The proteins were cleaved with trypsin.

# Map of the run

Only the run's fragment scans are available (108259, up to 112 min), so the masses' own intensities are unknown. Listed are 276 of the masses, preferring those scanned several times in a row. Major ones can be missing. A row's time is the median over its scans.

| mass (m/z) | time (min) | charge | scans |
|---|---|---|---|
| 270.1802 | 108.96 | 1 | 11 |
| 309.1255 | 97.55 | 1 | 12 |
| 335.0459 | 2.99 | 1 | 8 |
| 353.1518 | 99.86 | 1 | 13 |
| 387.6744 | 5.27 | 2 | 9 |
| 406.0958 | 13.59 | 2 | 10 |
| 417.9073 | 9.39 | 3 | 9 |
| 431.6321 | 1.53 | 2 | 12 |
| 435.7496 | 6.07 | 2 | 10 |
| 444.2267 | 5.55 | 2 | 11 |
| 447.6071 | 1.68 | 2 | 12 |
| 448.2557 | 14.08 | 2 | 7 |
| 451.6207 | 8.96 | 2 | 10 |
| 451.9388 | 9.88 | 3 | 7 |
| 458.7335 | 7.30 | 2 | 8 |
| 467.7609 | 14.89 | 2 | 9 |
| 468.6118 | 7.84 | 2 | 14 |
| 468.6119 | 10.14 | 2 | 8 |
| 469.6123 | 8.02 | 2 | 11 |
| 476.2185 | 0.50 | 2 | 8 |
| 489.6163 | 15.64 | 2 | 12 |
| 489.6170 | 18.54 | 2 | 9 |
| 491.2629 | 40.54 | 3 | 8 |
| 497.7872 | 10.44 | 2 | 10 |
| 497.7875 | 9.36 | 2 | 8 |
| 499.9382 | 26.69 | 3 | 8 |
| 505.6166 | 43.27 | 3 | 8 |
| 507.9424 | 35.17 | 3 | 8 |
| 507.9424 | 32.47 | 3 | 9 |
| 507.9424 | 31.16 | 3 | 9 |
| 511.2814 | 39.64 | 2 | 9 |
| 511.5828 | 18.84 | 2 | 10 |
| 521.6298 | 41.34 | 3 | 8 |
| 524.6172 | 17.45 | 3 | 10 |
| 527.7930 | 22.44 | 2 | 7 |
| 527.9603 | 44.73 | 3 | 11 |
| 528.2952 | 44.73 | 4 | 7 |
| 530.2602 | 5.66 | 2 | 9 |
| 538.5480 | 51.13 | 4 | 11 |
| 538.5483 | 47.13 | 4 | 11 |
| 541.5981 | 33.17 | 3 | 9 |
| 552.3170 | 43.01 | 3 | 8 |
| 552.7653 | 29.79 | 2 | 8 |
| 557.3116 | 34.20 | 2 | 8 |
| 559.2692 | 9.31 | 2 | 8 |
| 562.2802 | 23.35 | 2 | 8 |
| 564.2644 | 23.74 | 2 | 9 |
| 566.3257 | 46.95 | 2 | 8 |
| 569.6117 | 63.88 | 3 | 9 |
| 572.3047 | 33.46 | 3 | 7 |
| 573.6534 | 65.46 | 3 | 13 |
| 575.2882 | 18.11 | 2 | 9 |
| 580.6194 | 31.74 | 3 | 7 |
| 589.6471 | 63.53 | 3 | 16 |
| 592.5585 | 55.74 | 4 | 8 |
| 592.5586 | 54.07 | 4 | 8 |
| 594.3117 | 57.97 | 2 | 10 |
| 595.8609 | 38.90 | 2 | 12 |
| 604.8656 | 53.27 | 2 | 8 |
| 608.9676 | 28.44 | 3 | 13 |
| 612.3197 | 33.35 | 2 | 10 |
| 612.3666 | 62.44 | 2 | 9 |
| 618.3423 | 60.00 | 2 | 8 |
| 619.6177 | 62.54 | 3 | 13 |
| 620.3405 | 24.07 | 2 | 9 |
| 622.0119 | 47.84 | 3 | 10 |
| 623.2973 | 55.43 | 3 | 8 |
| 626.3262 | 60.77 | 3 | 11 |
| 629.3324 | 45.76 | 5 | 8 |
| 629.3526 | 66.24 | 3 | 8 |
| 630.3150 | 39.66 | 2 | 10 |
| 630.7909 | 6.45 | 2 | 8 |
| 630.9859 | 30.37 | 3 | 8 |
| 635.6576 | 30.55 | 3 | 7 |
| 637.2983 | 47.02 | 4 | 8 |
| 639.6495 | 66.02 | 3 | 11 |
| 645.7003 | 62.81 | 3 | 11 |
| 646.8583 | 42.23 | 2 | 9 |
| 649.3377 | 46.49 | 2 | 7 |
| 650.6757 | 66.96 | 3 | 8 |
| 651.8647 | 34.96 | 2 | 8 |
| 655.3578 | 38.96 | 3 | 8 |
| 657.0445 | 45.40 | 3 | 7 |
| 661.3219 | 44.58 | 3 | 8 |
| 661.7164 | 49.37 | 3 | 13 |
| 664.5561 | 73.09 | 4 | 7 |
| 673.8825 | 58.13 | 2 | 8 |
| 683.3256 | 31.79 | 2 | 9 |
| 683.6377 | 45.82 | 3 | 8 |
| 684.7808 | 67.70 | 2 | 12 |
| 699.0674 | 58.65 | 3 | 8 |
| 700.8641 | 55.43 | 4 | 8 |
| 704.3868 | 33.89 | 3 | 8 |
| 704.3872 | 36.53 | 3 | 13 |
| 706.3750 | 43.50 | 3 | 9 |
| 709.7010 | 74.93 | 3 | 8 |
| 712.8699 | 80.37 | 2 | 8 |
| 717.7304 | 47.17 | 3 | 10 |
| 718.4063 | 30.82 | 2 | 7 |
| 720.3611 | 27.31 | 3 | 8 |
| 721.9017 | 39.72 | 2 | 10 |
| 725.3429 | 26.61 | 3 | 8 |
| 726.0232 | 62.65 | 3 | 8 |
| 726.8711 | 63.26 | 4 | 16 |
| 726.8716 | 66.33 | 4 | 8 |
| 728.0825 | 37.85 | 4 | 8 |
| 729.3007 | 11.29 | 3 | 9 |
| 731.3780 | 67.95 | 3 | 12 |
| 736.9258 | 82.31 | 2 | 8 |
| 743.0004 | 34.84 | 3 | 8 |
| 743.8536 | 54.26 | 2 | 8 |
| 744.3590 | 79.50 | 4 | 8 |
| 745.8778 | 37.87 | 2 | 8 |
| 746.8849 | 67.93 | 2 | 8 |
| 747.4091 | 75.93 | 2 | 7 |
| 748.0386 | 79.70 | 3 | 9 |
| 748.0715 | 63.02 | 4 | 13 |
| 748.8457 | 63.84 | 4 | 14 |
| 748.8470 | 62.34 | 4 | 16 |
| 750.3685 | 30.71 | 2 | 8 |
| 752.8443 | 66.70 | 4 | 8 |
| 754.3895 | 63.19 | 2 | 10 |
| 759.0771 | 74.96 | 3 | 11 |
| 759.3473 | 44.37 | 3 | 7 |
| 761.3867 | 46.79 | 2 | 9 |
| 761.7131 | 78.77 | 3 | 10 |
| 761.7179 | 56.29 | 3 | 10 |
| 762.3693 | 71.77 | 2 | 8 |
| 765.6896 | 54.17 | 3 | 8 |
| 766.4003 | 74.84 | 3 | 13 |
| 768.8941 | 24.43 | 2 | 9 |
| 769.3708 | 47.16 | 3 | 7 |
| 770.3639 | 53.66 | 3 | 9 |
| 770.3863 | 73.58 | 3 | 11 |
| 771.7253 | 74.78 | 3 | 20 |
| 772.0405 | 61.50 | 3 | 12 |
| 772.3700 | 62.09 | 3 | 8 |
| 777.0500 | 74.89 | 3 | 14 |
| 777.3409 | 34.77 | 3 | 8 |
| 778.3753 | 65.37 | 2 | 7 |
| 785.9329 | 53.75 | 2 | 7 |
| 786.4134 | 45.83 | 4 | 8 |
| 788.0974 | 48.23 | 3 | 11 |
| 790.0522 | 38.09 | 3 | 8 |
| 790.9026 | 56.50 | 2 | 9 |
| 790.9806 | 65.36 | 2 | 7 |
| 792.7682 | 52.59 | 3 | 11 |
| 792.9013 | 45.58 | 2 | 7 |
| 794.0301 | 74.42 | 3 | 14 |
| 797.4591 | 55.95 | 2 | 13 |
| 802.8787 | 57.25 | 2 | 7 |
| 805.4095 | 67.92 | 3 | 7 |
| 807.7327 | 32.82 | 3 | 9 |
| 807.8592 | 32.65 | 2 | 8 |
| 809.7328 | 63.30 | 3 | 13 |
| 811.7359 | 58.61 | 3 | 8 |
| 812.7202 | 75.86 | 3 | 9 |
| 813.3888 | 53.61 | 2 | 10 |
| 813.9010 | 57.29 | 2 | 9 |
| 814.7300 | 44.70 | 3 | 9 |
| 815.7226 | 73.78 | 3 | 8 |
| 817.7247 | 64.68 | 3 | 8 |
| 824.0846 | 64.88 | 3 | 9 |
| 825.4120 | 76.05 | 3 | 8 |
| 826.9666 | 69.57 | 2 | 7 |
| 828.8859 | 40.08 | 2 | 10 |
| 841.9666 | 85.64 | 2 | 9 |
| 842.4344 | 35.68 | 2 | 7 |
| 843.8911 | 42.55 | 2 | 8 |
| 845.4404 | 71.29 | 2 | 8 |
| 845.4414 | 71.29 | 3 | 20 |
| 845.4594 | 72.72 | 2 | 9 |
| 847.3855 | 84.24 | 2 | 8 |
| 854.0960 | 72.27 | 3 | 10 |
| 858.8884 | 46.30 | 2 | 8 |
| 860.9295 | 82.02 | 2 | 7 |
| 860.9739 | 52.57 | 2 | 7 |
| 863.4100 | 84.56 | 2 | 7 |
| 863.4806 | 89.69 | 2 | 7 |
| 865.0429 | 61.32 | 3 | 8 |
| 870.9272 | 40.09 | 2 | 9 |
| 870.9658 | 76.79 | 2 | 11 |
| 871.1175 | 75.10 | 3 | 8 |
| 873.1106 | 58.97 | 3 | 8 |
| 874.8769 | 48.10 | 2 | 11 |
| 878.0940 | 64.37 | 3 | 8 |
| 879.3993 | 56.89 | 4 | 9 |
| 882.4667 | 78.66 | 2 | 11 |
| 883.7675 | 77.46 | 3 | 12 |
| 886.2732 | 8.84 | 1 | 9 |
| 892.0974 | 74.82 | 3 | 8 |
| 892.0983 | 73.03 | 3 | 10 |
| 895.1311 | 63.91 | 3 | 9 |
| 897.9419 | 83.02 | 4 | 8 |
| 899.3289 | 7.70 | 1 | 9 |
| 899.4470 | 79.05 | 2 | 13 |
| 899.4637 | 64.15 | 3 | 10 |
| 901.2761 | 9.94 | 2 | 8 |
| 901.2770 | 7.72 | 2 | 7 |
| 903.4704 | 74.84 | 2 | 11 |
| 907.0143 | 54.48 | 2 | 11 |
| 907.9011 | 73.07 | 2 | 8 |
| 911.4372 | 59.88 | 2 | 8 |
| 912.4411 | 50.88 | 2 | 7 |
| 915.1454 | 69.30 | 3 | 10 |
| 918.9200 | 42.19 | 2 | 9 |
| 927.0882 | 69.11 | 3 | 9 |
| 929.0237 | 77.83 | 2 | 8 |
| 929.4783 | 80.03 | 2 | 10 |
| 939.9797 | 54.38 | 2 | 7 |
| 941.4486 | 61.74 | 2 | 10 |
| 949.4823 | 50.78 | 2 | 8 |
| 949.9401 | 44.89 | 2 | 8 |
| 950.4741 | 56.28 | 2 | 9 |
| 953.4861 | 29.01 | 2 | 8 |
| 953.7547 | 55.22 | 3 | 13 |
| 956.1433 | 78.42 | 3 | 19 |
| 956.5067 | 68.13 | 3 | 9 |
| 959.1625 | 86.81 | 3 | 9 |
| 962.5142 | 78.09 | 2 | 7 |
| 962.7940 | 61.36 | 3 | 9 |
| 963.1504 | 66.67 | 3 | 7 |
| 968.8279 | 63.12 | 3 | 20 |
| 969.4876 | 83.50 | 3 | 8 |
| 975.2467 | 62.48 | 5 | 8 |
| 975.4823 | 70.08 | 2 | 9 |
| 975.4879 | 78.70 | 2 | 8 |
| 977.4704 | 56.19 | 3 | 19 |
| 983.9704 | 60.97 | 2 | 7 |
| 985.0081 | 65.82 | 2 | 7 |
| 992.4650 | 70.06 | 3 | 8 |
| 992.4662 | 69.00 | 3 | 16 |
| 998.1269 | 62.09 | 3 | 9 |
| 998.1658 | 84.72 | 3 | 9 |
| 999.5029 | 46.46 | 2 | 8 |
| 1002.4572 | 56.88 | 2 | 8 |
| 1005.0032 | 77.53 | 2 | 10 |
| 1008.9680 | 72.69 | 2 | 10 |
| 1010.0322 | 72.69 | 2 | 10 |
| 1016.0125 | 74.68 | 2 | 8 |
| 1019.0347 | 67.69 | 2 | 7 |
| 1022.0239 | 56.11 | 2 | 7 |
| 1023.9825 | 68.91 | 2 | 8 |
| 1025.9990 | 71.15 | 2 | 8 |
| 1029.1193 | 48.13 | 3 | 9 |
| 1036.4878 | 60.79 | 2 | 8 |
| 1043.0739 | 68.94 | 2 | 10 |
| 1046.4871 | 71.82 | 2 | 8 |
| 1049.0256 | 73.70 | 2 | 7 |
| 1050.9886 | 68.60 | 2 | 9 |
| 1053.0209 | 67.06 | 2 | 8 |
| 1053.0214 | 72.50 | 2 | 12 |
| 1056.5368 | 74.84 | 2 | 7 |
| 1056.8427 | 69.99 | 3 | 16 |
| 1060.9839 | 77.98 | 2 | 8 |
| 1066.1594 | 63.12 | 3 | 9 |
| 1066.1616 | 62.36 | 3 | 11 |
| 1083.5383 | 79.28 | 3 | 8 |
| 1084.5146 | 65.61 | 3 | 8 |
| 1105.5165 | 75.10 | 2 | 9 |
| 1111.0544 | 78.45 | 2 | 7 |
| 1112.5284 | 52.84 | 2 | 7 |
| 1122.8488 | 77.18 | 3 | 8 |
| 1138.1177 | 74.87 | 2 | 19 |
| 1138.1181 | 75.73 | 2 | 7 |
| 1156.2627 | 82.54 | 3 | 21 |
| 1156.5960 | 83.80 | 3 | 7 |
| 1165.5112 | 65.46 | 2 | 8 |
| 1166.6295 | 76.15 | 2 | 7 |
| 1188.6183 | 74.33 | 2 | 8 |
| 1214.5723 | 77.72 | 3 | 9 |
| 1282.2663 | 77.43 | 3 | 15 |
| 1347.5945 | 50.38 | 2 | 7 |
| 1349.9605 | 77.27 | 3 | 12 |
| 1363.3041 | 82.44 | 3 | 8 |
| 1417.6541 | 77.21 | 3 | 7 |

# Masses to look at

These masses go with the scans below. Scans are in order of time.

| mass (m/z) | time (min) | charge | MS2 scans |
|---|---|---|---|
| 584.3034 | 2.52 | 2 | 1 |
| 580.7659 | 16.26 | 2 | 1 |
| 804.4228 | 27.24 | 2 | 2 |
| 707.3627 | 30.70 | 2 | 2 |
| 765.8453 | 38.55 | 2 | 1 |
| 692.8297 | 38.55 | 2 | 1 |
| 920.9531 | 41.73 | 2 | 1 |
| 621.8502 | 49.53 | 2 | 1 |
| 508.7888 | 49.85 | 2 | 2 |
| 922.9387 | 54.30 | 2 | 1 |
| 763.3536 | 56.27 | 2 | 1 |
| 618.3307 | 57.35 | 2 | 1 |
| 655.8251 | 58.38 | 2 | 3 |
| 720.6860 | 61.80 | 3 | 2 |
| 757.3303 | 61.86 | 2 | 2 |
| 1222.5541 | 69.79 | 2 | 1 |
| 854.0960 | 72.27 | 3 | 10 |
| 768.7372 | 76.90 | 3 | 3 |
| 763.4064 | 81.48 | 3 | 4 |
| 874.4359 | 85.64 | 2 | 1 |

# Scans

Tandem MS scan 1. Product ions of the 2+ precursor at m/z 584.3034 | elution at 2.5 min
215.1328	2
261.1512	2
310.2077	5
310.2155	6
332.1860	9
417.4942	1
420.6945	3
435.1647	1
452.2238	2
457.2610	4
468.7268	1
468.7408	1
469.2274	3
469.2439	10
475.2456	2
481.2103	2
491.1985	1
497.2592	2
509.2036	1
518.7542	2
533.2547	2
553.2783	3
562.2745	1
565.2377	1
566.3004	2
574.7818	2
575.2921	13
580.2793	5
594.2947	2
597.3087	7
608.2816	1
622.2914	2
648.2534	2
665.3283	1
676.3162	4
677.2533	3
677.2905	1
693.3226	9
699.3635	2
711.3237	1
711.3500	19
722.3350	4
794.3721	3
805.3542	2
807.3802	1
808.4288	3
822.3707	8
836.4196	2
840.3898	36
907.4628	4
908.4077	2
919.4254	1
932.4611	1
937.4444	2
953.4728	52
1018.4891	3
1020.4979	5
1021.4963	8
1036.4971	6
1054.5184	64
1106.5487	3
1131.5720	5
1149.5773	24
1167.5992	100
Labelled peaks: 261.1512 y2, 310.2155 b3-18, 332.1860 y3, 420.6945 y7^2+, 452.2238 y4-17, 457.2610 b4, 468.7268 y8-17^2+, 469.2439 y4, 509.2036 internal-ENQH, 518.7542 y9-18^2+, 575.2921 precursor-18^2+, 580.2793 y5-17, 597.3087 y5, 699.3635 b6, 711.3500 y6, 808.4288 a7, 822.3707 y7-18, 836.4196 b7, 840.3898 y7, 907.4628 b8, 953.4728 y8, 1021.4963 b9, 1036.4971 y9-18, 1054.5184 y9, 1167.5992 precursor
Call: ITLENQHANK
Chance of being right: 99%
Next best: -

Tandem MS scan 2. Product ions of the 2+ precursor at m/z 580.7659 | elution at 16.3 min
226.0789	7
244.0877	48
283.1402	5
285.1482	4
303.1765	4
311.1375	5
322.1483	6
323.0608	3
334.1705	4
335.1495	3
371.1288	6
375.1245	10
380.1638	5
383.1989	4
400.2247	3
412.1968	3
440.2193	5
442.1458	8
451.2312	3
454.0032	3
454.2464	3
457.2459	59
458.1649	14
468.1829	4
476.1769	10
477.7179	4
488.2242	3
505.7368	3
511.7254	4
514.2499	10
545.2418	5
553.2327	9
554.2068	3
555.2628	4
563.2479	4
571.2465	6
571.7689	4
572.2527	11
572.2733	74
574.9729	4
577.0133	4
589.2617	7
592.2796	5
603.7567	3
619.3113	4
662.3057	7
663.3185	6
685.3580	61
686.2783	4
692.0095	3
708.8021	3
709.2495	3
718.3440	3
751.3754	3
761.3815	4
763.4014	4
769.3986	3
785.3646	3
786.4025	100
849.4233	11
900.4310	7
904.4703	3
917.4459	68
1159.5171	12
Labelled peaks: 226.0789 b2-18, 244.0877 b2, 283.1402 internal-GPQ, 303.1765 y2, 334.1705 y6-18^2+, 375.1245 b3, 383.1989 y3-17, 400.2247 y3, 440.2193 y4-17, 457.2459 y4, 458.1649 b4-18, 476.1769 b4, 514.2499 y9-18^2+, 571.2465 b5-18, 571.7689 precursor-18^2+, 572.2527 precursor-17^2+, 572.2733 y5, 589.2617 b5, 685.3580 y6, 686.2783 b6-18, 786.4025 y7, 900.4310 y8-17, 917.4459 y8
Call: DQMTLDGPQR
Chance of being right: 99%
Next best: -

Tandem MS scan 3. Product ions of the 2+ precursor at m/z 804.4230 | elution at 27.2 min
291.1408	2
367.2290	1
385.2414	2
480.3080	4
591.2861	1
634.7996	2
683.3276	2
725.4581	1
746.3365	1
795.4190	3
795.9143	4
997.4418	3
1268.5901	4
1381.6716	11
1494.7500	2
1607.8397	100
Labelled peaks: 385.2414 internal-ILSA, 480.3080 b5-18, 591.2861 y10^2+, 634.7996 y11^2+, 725.4581 b7, 746.3365 y6, 795.4190 precursor-18^2+, 795.9143 precursor-17^2+, 997.4418 y8, 1268.5901 y11, 1381.6716 y12, 1494.7500 y13, 1607.8397 precursor
Call: IILSAINHNVNEDR
Chance of being right: 99%
Next best: -

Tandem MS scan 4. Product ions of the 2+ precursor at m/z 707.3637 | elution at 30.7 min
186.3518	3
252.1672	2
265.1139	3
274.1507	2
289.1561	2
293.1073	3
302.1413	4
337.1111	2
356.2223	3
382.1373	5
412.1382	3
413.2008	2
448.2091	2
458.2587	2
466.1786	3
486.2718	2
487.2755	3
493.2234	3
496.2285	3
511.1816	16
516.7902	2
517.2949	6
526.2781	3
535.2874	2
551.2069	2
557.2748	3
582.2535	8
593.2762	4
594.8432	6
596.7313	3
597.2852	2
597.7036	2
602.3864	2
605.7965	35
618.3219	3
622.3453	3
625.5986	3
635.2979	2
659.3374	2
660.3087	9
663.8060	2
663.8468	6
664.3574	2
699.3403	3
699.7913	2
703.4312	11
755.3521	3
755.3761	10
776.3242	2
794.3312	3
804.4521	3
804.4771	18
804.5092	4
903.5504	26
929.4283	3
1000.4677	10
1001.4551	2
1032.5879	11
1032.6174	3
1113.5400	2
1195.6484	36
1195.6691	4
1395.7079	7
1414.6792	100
Labelled peaks: 382.1373 b3, 458.2587 internal-TLDK, 493.2234 internal-YEVT, 511.1816 b4, 602.3864 y5, 663.8468 y11^2+, 703.4312 y6, 794.3312 b7-18, 804.4771 y7, 903.5504 y8, 1032.5879 y9, 1195.6484 y10
Call: SMYEVTTLDKVK
Chance of being right: 99%
Next best: -

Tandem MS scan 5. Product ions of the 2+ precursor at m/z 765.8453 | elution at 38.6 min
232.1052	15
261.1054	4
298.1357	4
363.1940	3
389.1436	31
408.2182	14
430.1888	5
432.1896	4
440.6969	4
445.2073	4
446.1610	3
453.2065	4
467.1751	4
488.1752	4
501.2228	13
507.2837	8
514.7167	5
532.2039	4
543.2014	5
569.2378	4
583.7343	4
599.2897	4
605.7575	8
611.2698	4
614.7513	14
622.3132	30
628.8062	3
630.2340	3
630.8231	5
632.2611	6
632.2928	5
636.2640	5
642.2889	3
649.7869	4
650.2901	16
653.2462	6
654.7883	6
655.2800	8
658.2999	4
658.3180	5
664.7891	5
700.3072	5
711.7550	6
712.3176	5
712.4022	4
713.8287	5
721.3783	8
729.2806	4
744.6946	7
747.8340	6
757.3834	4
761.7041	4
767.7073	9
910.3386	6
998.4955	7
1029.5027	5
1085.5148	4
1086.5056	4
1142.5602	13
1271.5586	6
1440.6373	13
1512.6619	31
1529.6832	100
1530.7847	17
Labelled peaks: 232.1052 a2, 389.1436 b3, 408.2182 y3, 446.1610 b4, 507.2837 y4, 622.3132 y5, 721.3783 y6, 998.4955 y8, 1085.5148 y9, 1271.5586 y11
Call: C(+57.02)VEGSNYVDVNFK
Chance of being right: 99%
Next best: -

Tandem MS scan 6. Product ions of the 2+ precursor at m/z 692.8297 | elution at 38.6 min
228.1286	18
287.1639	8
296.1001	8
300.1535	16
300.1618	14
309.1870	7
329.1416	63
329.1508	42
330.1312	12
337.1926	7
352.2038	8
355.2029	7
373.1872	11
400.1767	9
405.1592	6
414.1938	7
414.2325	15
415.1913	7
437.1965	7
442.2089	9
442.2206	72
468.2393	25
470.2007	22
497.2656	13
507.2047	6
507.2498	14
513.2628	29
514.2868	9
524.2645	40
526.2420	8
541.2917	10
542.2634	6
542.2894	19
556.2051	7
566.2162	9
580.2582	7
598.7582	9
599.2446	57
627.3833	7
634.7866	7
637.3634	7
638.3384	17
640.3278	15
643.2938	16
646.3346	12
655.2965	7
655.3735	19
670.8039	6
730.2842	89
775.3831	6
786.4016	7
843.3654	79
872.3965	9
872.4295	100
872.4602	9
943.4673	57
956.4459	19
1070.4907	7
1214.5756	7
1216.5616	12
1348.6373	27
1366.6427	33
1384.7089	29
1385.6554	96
Labelled peaks: 470.2007 y3, 542.2894 b6, 599.2446 y4, 634.7866 y11-17^2+, 637.3634 b7-18, 638.3384 b7-17, 643.2938 y11^2+, 655.3735 b7, 730.2842 y5, 843.3654 y6, 956.4459 y7, 1070.4907 y8
Call: VAGSNLLMEC(+57.02)YK
Chance of being right: 99%
Next best: -

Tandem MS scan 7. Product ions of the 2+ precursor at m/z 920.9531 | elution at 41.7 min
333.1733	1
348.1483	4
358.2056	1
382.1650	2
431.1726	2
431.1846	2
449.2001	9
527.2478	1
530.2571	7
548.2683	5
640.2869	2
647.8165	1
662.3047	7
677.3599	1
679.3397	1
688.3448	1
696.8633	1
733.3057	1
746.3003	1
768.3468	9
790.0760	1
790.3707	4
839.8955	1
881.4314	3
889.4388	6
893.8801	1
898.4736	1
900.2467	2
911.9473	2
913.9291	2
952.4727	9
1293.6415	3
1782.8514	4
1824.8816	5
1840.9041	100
Labelled peaks: none made
Call: unknown

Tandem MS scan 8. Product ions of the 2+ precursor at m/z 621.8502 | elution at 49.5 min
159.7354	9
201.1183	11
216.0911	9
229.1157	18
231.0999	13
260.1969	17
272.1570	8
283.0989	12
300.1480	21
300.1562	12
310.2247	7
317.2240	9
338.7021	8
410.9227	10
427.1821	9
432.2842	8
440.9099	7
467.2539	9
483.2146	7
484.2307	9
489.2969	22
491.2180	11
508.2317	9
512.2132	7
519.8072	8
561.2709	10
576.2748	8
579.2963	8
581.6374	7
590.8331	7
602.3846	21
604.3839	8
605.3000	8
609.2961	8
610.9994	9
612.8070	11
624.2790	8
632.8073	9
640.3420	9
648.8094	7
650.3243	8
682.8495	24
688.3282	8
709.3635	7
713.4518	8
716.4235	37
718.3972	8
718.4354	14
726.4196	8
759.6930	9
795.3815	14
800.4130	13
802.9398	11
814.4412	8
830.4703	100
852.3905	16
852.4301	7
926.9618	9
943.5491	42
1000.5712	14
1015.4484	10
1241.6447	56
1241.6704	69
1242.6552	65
Labelled peaks: 272.1570 a3, 300.1562 b3, 432.2842 y4, 489.2969 y5, 602.3846 y6, 716.4235 y7, 830.4703 y8, 943.5491 y9
Call: ADLINNLGTIAK
Chance of being right: 85%
Next best: -

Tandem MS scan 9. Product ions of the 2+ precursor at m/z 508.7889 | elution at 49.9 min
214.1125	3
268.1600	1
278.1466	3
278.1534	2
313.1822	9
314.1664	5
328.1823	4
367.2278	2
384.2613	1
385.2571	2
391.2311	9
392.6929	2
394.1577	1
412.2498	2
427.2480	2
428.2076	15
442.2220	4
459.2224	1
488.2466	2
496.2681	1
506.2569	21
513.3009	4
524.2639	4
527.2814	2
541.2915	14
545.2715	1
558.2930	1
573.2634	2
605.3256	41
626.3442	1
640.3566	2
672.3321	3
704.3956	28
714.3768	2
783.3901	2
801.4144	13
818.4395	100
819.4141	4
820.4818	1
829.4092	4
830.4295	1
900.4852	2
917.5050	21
Labelled peaks: none made
Call: no confident match

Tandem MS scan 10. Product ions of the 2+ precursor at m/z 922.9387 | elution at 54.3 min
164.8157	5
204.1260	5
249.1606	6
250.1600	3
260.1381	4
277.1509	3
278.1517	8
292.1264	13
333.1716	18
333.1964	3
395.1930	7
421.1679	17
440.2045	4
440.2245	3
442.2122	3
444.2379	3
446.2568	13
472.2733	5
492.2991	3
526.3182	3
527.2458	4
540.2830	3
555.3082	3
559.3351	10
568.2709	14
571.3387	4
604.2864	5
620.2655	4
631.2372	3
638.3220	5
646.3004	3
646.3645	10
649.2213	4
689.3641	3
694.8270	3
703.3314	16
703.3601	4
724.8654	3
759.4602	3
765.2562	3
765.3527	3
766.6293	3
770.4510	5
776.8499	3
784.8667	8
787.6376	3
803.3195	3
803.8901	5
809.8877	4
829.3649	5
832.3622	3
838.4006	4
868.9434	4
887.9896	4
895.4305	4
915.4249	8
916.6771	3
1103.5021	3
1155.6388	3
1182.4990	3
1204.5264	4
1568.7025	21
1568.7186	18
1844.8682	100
Labelled peaks: 249.1606 a2, 277.1509 b2, 333.1716 y3, 421.1679 internal-YQQ(+0.98), 440.2245 b3, 446.2568 y4, 559.3351 y5, 568.2709 b4, 646.3645 y6, 694.8270 y12-17^2+, 703.3314 y12^2+, 759.4602 y7, 784.8667 y13^2+, 1182.4990 b9-17, 1568.7186 y13, 1844.8682 precursor
Call: IYYQQ(+0.98)DC(+57.02)NLSLLEGK
Chance of being right: 45%
Next best: IYYQQDC(+57.02)N(+0.98)LSLLEGK (confidence 45%)

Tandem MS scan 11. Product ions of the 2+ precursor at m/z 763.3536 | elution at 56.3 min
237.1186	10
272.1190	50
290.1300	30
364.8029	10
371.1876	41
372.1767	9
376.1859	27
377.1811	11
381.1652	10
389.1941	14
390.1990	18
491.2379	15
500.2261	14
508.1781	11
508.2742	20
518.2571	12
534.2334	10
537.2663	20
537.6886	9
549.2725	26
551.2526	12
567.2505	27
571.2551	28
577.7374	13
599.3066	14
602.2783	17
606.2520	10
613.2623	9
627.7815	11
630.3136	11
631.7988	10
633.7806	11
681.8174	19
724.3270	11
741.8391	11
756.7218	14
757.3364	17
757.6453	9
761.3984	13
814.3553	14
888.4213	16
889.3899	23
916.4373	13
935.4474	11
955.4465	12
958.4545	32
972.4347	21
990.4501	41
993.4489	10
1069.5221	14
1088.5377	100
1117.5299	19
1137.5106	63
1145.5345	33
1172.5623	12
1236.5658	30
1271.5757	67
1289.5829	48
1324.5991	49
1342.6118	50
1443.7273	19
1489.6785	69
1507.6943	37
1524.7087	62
Labelled peaks: 237.1186 y2, 272.1190 b3-18, 290.1300 b3, 371.1876 b4-18, 389.1941 b4, 500.2261 internal-FTNH, 518.2571 b5-18, 567.2505 y5, 757.3364 y7-18, 888.4213 b8, 889.3899 y8, 972.4347 y9-18, 990.4501 y9, 1117.5299 a10, 1137.5106 y10, 1145.5345 b10, 1236.5658 y11, 1271.5757 b12-18, 1289.5829 b12, 1342.6118 b13-18
Call: STTVFTNHAWGSAF
Chance of being right: 99%
Next best: -

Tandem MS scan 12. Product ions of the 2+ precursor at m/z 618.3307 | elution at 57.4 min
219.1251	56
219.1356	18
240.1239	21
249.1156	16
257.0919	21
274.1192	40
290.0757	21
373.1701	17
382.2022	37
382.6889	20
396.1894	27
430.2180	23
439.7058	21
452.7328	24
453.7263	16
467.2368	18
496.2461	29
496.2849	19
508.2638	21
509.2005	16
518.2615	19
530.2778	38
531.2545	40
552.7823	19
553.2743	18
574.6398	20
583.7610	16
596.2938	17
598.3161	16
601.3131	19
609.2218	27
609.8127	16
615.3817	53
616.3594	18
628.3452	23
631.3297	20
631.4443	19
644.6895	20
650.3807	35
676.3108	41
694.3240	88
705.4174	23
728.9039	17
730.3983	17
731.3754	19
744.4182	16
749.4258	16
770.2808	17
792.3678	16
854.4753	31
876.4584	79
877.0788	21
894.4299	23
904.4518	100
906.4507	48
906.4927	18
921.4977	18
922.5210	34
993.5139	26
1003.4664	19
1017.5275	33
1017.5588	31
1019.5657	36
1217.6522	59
Labelled peaks: 219.1356 y2, 274.1192 b2, 396.1894 b6^2+, 452.7328 b7^2+, 518.2615 internal-EKYP, 531.2545 b4, 552.7823 b9^2+, 553.2743 y9-17^2+, 676.3108 b5-18, 694.3240 b5, 705.4174 y6, 876.4584 a7, 904.4518 b7, 1017.5588 b8
Call: LC(+57.02)EKYPIISI
Chance of being right: 99%
Next best: -

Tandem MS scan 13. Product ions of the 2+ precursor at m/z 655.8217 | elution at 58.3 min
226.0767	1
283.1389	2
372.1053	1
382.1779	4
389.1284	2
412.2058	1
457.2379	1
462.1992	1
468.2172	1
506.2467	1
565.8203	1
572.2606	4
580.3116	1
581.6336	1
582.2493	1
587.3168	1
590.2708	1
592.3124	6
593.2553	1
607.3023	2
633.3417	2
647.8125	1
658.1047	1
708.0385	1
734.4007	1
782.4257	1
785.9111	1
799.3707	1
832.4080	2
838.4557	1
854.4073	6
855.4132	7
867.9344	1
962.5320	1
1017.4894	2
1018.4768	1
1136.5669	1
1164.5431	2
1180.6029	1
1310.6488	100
Labelled peaks: 226.0767 b2, 382.1779 b3, 457.2379 y3, 462.1992 b4-17, 572.2606 y4, 592.3124 b5, 832.4080 y6, 854.4073 b7, 1017.4894 b8, 1164.5431 b9
Call: (-17.03)-QNRPLFDYFK
Chance of being right: 90%
Next best: -

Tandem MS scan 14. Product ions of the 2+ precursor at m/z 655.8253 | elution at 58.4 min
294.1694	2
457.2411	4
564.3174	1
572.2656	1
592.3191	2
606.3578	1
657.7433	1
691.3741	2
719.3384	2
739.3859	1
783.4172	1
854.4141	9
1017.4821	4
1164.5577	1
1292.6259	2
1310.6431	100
Same precursor as scan 13 and at about the same time. Shared peaks include scan 13's b5, b7, b8, b9, y3 and y4.
Labelled peaks: 457.2411 y3, 572.2656 y4, 592.3191 b5, 719.3384 y5, 739.3859 b6, 854.4141 b7, 1017.4821 b8, 1164.5577 b9, 1310.6431 precursor
Call: (-17.03)-QNRPLFDYFK
Chance of being right: 99%
Next best: -

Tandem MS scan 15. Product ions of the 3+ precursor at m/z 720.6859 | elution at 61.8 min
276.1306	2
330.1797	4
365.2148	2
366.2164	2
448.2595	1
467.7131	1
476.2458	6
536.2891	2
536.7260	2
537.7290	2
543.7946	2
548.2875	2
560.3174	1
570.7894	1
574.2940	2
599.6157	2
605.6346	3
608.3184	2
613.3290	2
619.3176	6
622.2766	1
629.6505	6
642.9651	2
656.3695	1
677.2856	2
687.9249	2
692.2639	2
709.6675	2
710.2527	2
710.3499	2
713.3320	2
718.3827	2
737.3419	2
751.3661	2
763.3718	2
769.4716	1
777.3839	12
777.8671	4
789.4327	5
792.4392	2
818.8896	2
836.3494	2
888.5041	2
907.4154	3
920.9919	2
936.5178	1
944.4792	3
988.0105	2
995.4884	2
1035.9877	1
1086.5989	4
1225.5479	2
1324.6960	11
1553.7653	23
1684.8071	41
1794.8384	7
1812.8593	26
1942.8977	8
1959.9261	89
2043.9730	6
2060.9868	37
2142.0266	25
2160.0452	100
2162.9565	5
Labelled peaks: 276.1306 internal-FQ, 330.1797 b3-18, 476.2458 b4, 537.7290 b9^2+, 543.7946 y10^2+, 548.2875 y4, 619.3176 y5, 713.3320 b13-17^2+, 718.3827 y6, 777.3839 y14^2+, 789.4327 y7, 836.3494 b7, 888.5041 y8, 1086.5989 y10, 1324.6960 y12, 1553.7653 y14, 1684.8071 y15, 1794.8384 y16-18, 1812.8593 y16, 1942.8977 y17-17, 1959.9261 y17, 2043.9730 y18-17, 2060.9868 y18, 2160.0452 precursor
Call: VTFQMNDTHPTVAVAELMR
Chance of being right: 99%
Next best: -

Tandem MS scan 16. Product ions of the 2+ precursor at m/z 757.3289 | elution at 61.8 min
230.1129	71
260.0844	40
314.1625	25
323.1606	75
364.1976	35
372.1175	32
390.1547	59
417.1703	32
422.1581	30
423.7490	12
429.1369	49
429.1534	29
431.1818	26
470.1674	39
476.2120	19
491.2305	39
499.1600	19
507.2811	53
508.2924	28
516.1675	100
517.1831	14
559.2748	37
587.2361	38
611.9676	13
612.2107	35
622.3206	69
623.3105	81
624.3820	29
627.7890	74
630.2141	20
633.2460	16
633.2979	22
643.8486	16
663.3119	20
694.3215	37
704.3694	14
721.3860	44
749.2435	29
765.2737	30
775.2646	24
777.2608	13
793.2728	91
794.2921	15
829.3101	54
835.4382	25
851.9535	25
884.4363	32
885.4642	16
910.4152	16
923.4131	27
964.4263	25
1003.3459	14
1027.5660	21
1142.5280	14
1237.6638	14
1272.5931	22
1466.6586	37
Against scan 5, the neutral mass is about 17.03 Da lighter. The peaks in common include that scan's y4, y5 and y6. Moved by the same mass: that scan's b3 to 372.1175, b4 to 429.1369.
Labelled peaks: 372.1175 b3, 422.1581 internal-GSNY, 429.1369 b4, 491.2305 y8-17^2+, 507.2811 y4, 516.1675 b5, 612.2107 b6-18, 622.3206 y5, 627.7890 y11-17^2+, 630.2141 b6, 704.3694 y6-17, 721.3860 y6, 765.2737 a7, 775.2646 b7-18, 793.2728 b7, 884.4363 y7, 1142.5280 y10
Call: C(+39.99)VEGSNYVDVNFK
Chance of being right: 70%
Next best: -

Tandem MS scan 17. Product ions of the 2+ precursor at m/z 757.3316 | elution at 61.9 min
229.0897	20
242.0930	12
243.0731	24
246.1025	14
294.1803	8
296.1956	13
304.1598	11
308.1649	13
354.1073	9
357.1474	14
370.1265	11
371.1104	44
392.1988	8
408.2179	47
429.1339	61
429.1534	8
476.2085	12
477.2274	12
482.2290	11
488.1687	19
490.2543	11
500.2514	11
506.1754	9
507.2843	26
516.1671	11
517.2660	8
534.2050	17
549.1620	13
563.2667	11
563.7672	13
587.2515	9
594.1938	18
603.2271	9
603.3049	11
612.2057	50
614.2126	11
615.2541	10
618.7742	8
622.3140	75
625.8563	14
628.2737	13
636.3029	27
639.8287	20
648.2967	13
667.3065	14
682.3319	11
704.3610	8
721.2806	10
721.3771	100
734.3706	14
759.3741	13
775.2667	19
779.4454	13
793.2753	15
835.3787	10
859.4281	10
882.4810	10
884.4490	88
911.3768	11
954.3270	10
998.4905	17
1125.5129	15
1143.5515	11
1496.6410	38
Compared with scan 5, this peptide measures about 17.03 Da lighter. Shared peaks include that scan's y3, y4, y5, y6 and y8. Moved by the same mass: that scan's b4 to 429.1339.
Labelled peaks: 243.0731 b2, 294.1803 y2, 354.1073 b3-18, 408.2179 y3, 429.1339 b4, 476.2085 internal-DVNF, 477.2274 internal-YVDV, 490.2543 y4-17, 507.2843 y4, 516.1671 b5, 563.2667 y10-17^2+, 563.7672 y10-17^2+ 13C, 612.2057 b6-18, 622.3140 y5, 636.3029 y11^2+, 704.3610 y6-17, 721.3771 y6, 775.2667 b7-18, 793.2753 b7, 884.4490 y7, 998.4905 y8, 1125.5129 y10-17
Call: C(+39.99)VEGSNYVDVNFK
Chance of being right: 70%
Next best: -

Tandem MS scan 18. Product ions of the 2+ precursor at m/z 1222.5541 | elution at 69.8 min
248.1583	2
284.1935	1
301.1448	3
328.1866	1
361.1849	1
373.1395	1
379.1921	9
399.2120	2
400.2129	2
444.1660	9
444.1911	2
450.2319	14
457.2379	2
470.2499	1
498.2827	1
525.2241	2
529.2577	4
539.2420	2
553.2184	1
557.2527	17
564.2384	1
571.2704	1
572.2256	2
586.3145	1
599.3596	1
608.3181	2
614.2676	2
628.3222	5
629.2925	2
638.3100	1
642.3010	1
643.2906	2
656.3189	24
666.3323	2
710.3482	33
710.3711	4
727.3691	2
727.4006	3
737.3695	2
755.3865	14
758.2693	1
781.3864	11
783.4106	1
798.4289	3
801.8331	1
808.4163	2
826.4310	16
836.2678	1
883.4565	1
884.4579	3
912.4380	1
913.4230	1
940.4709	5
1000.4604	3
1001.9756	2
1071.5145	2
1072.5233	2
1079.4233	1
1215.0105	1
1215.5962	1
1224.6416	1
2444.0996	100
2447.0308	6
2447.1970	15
Labelled peaks: 248.1583 y2, 328.1866 internal-DIV, 361.1849 y3-18, 379.1921 y3, 444.1660 b5, 450.2319 y4, 529.2577 a6, 539.2420 b6-18, 557.2527 b6, 628.3222 a7, 638.3100 b7-18, 656.3189 b7, 710.3482 y6, 737.3695 b8-18, 755.3865 b8, 781.3864 y7, 798.4289 a9, 808.4163 b9-18, 826.4310 b9, 883.4565 b10, 912.4380 y8, 940.4709 b11, 1071.5145 b12, 1072.5233 b12 13C
Call: AGEADIVVAGGMENMSMAPYAMTK
Chance of being right: 99%
Next best: -

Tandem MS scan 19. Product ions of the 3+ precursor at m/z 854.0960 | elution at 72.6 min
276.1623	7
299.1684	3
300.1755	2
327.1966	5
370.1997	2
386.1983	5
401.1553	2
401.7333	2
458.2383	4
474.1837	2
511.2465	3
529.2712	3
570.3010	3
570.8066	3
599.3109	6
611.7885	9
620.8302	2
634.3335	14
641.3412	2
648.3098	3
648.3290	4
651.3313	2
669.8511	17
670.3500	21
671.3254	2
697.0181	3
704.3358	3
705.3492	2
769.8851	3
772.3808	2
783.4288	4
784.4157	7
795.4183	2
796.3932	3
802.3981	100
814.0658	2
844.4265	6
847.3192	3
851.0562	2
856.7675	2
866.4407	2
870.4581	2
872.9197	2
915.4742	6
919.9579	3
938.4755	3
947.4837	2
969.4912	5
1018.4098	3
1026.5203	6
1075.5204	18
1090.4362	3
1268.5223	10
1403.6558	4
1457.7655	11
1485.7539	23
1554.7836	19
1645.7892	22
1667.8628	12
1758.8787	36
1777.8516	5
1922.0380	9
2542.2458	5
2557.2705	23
Labelled peaks: 276.1623 y2, 299.1684 internal-GLQ, 386.1983 b4, 458.2383 y9^2+, 511.2465 b6-17, 570.3010 b13^2+, 570.8066 b13^2+ 13C, 599.3109 b7, 611.7885 y11^2+, 634.3335 b14^2+, 648.3290 y6, 669.8511 b15^2+, 670.3500 b8, 705.3492 y7, 783.4288 b9, 796.3932 y15^2+, 802.3981 y8, 915.4742 y9, 919.9579 b19-17^2+, 969.4912 b11, 1026.5203 b12, 1075.5204 y10, 1403.6558 y13-18, 1457.7655 a16, 1485.7539 b16, 1645.7892 b17, 1758.8787 b18, 1777.8516 y17
Call: KAADAAAAIGEGLQAFC(+57.02)IPGSVADTR
Chance of being right: 99%
Next best: -

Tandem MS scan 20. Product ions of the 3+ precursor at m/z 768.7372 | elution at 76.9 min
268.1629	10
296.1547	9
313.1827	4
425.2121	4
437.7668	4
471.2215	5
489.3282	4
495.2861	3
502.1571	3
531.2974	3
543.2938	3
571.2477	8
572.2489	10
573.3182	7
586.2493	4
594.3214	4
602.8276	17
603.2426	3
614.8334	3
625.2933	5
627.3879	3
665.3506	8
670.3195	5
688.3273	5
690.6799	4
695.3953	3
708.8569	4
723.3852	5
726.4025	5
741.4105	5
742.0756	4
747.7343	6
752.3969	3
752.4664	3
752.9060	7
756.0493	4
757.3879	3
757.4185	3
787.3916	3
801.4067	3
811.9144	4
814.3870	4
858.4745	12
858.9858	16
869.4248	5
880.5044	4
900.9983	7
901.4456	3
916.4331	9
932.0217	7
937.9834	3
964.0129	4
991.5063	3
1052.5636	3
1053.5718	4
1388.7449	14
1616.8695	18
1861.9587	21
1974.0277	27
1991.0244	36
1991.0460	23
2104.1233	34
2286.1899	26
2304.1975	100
Labelled peaks: 296.1547 b3-18, 313.1827 internal-AIQ, 437.7668 y9^2+, 495.2861 y10^2+, 543.2938 y11-18^2+, 571.2477 b5-18, 594.3214 y12-17^2+, 602.8276 y12^2+, 627.3879 y7-18, 670.3195 b6-18, 688.3273 b6, 752.3969 y15^2+, 801.4067 b7, 858.4745 y17^2+, 916.4331 b8, 1052.5636 y20^2+, 1388.7449 y14, 1616.8695 y16, 1974.0277 y19-17, 1991.0460 y19, 2104.1233 y20, 2304.1975 precursor
Call: EAIQM(+15.99)VLDALTNDKTGAIGSLK
Chance of being right: 90%
Next best: -

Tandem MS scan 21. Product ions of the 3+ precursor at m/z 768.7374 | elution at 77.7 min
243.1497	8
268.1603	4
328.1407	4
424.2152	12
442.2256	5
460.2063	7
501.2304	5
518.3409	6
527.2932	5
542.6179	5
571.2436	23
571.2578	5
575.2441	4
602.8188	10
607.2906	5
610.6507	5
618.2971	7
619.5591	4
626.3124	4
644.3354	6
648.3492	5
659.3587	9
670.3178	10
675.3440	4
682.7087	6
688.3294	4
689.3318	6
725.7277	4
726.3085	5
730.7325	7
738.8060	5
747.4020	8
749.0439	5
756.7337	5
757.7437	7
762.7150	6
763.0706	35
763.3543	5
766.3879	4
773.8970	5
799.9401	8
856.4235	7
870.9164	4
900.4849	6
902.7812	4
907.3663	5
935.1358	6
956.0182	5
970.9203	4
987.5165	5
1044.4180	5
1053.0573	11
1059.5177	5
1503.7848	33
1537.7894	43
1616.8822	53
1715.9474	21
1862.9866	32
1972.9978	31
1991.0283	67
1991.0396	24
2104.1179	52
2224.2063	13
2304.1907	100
Same precursor as scan 20. The peaks in common include that scan's b6, y12^2+, y16, y19 and y20.
Labelled peaks: 424.2152 b4-18, 442.2256 b4, 571.2578 b5-18, 602.8188 y12^2+, 659.3587 y13^2+, 670.3178 b6-18, 688.3294 b6, 725.7277 y21^3+, 747.4020 precursor-64^3+, 763.0706 precursor-17^3+, 799.9401 y16-18^2+, 987.5165 y19-17^2+, 1503.7848 y15, 1616.8822 y16, 1715.9474 y17, 1862.9866 y18, 1972.9978 y19-18, 1991.0396 y19, 2104.1179 y20, 2304.1907 precursor
Call: EAIQM(+15.99)VLDALTNDKTGAIGSLK
Chance of being right: 90%
Next best: -

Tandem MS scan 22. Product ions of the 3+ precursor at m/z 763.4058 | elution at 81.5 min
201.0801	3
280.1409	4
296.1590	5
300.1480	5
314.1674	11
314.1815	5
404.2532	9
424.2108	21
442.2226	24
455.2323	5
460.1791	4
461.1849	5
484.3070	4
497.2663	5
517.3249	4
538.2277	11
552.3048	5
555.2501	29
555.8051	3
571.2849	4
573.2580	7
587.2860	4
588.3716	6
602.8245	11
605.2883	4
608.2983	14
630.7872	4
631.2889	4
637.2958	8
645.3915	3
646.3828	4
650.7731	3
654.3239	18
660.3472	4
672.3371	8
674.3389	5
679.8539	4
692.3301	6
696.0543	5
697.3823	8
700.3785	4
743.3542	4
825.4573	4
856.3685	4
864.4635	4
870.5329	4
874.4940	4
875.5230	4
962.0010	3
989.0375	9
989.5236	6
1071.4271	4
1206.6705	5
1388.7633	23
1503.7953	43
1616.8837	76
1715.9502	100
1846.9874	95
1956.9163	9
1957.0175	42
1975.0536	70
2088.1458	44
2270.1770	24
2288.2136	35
Relative to scan 20, the neutral mass is about 15.99 Da lighter. The peaks in common include that scan's y12^2+, y14 and y16. Shifted by that mass: scan 20's b6 to 672.3371, y19 to 1975.0536, y20 to 2088.1458.
Labelled peaks: 296.1590 b3-18, 314.1674 b3, 404.2532 y4, 424.2108 b4-18, 442.2226 b4, 517.3249 y5, 552.3048 y11^2+, 555.2501 b5-18, 588.3716 y6, 602.8245 y12^2+, 645.3915 y7, 654.3239 b6-18, 672.3371 b6, 1388.7633 y14, 1503.7953 y15, 1616.8837 y16, 1715.9502 y17, 1846.9874 y18, 1957.0175 y19-18, 1975.0536 y19, 2088.1458 y20, 2288.2136 precursor
Call: EAIQMVLDALTNDKTGAIGSLK
Chance of being right: 99%
Next best: -

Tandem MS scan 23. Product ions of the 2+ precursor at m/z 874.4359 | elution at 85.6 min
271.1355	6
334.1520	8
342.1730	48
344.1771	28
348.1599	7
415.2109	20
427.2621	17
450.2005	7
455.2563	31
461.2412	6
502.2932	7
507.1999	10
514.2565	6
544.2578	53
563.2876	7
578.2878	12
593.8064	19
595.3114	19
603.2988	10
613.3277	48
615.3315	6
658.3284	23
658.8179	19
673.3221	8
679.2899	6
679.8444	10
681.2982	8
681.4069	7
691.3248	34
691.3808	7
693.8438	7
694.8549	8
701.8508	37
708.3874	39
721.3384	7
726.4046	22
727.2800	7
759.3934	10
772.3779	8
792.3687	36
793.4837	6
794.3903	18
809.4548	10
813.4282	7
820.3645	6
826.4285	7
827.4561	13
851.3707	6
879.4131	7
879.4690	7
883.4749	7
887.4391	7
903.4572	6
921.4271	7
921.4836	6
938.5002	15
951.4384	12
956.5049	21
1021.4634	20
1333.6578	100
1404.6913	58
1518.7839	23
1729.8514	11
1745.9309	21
Labelled peaks: 342.1730 b3, 344.1771 internal-ITE, 427.2621 a4, 455.2563 b4, 595.3114 b6-18, 613.3277 b6, 673.3221 y6-18, 691.3248 y6, 708.3874 b7-18, 726.4046 b7, 792.3687 y7, 809.4548 b8-18, 827.4561 b8, 921.4271 y8, 938.5002 b9-18, 956.5049 b9
Call: VNQIGTITETLDAIEM
Chance of being right: 90%
Next best: -

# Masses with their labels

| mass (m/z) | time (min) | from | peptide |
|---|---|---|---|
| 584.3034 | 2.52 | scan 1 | ITLENQHANK |
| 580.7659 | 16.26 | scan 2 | DQMTLDGPQR |
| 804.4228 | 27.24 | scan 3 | IILSAINHNVNEDR |
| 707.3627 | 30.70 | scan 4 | SMYEVTTLDKVK |
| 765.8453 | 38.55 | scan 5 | C(+57.02)VEGSNYVDVNFK |
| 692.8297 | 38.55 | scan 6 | VAGSNLLMEC(+57.02)YK |
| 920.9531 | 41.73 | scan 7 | unknown |
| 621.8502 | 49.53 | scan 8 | ADLINNLGTIAK |
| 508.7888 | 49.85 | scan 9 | unknown |
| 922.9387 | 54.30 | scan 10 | IYYQQ(+0.98)DC(+57.02)NLSLLEGK (site uncertain) |
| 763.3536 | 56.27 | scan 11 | STTVFTNHAWGSAF |
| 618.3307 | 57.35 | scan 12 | LC(+57.02)EKYPIISI |
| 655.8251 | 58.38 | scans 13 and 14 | (-17.03)-QNRPLFDYFK |
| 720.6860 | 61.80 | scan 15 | VTFQMNDTHPTVAVAELMR |
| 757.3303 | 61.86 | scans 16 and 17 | C(+39.99)VEGSNYVDVNFK (uncertain) |
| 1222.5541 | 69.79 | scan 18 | AGEADIVVAGGMENMSMAPYAMTK |
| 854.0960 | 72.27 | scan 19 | KAADAAAAIGEGLQAFC(+57.02)IPGSVADTR |
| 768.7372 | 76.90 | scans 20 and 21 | EAIQM(+15.99)VLDALTNDKTGAIGSLK |
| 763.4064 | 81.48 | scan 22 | EAIQMVLDALTNDKTGAIGSLK |
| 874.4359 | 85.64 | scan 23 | VNQIGTITETLDAIEM |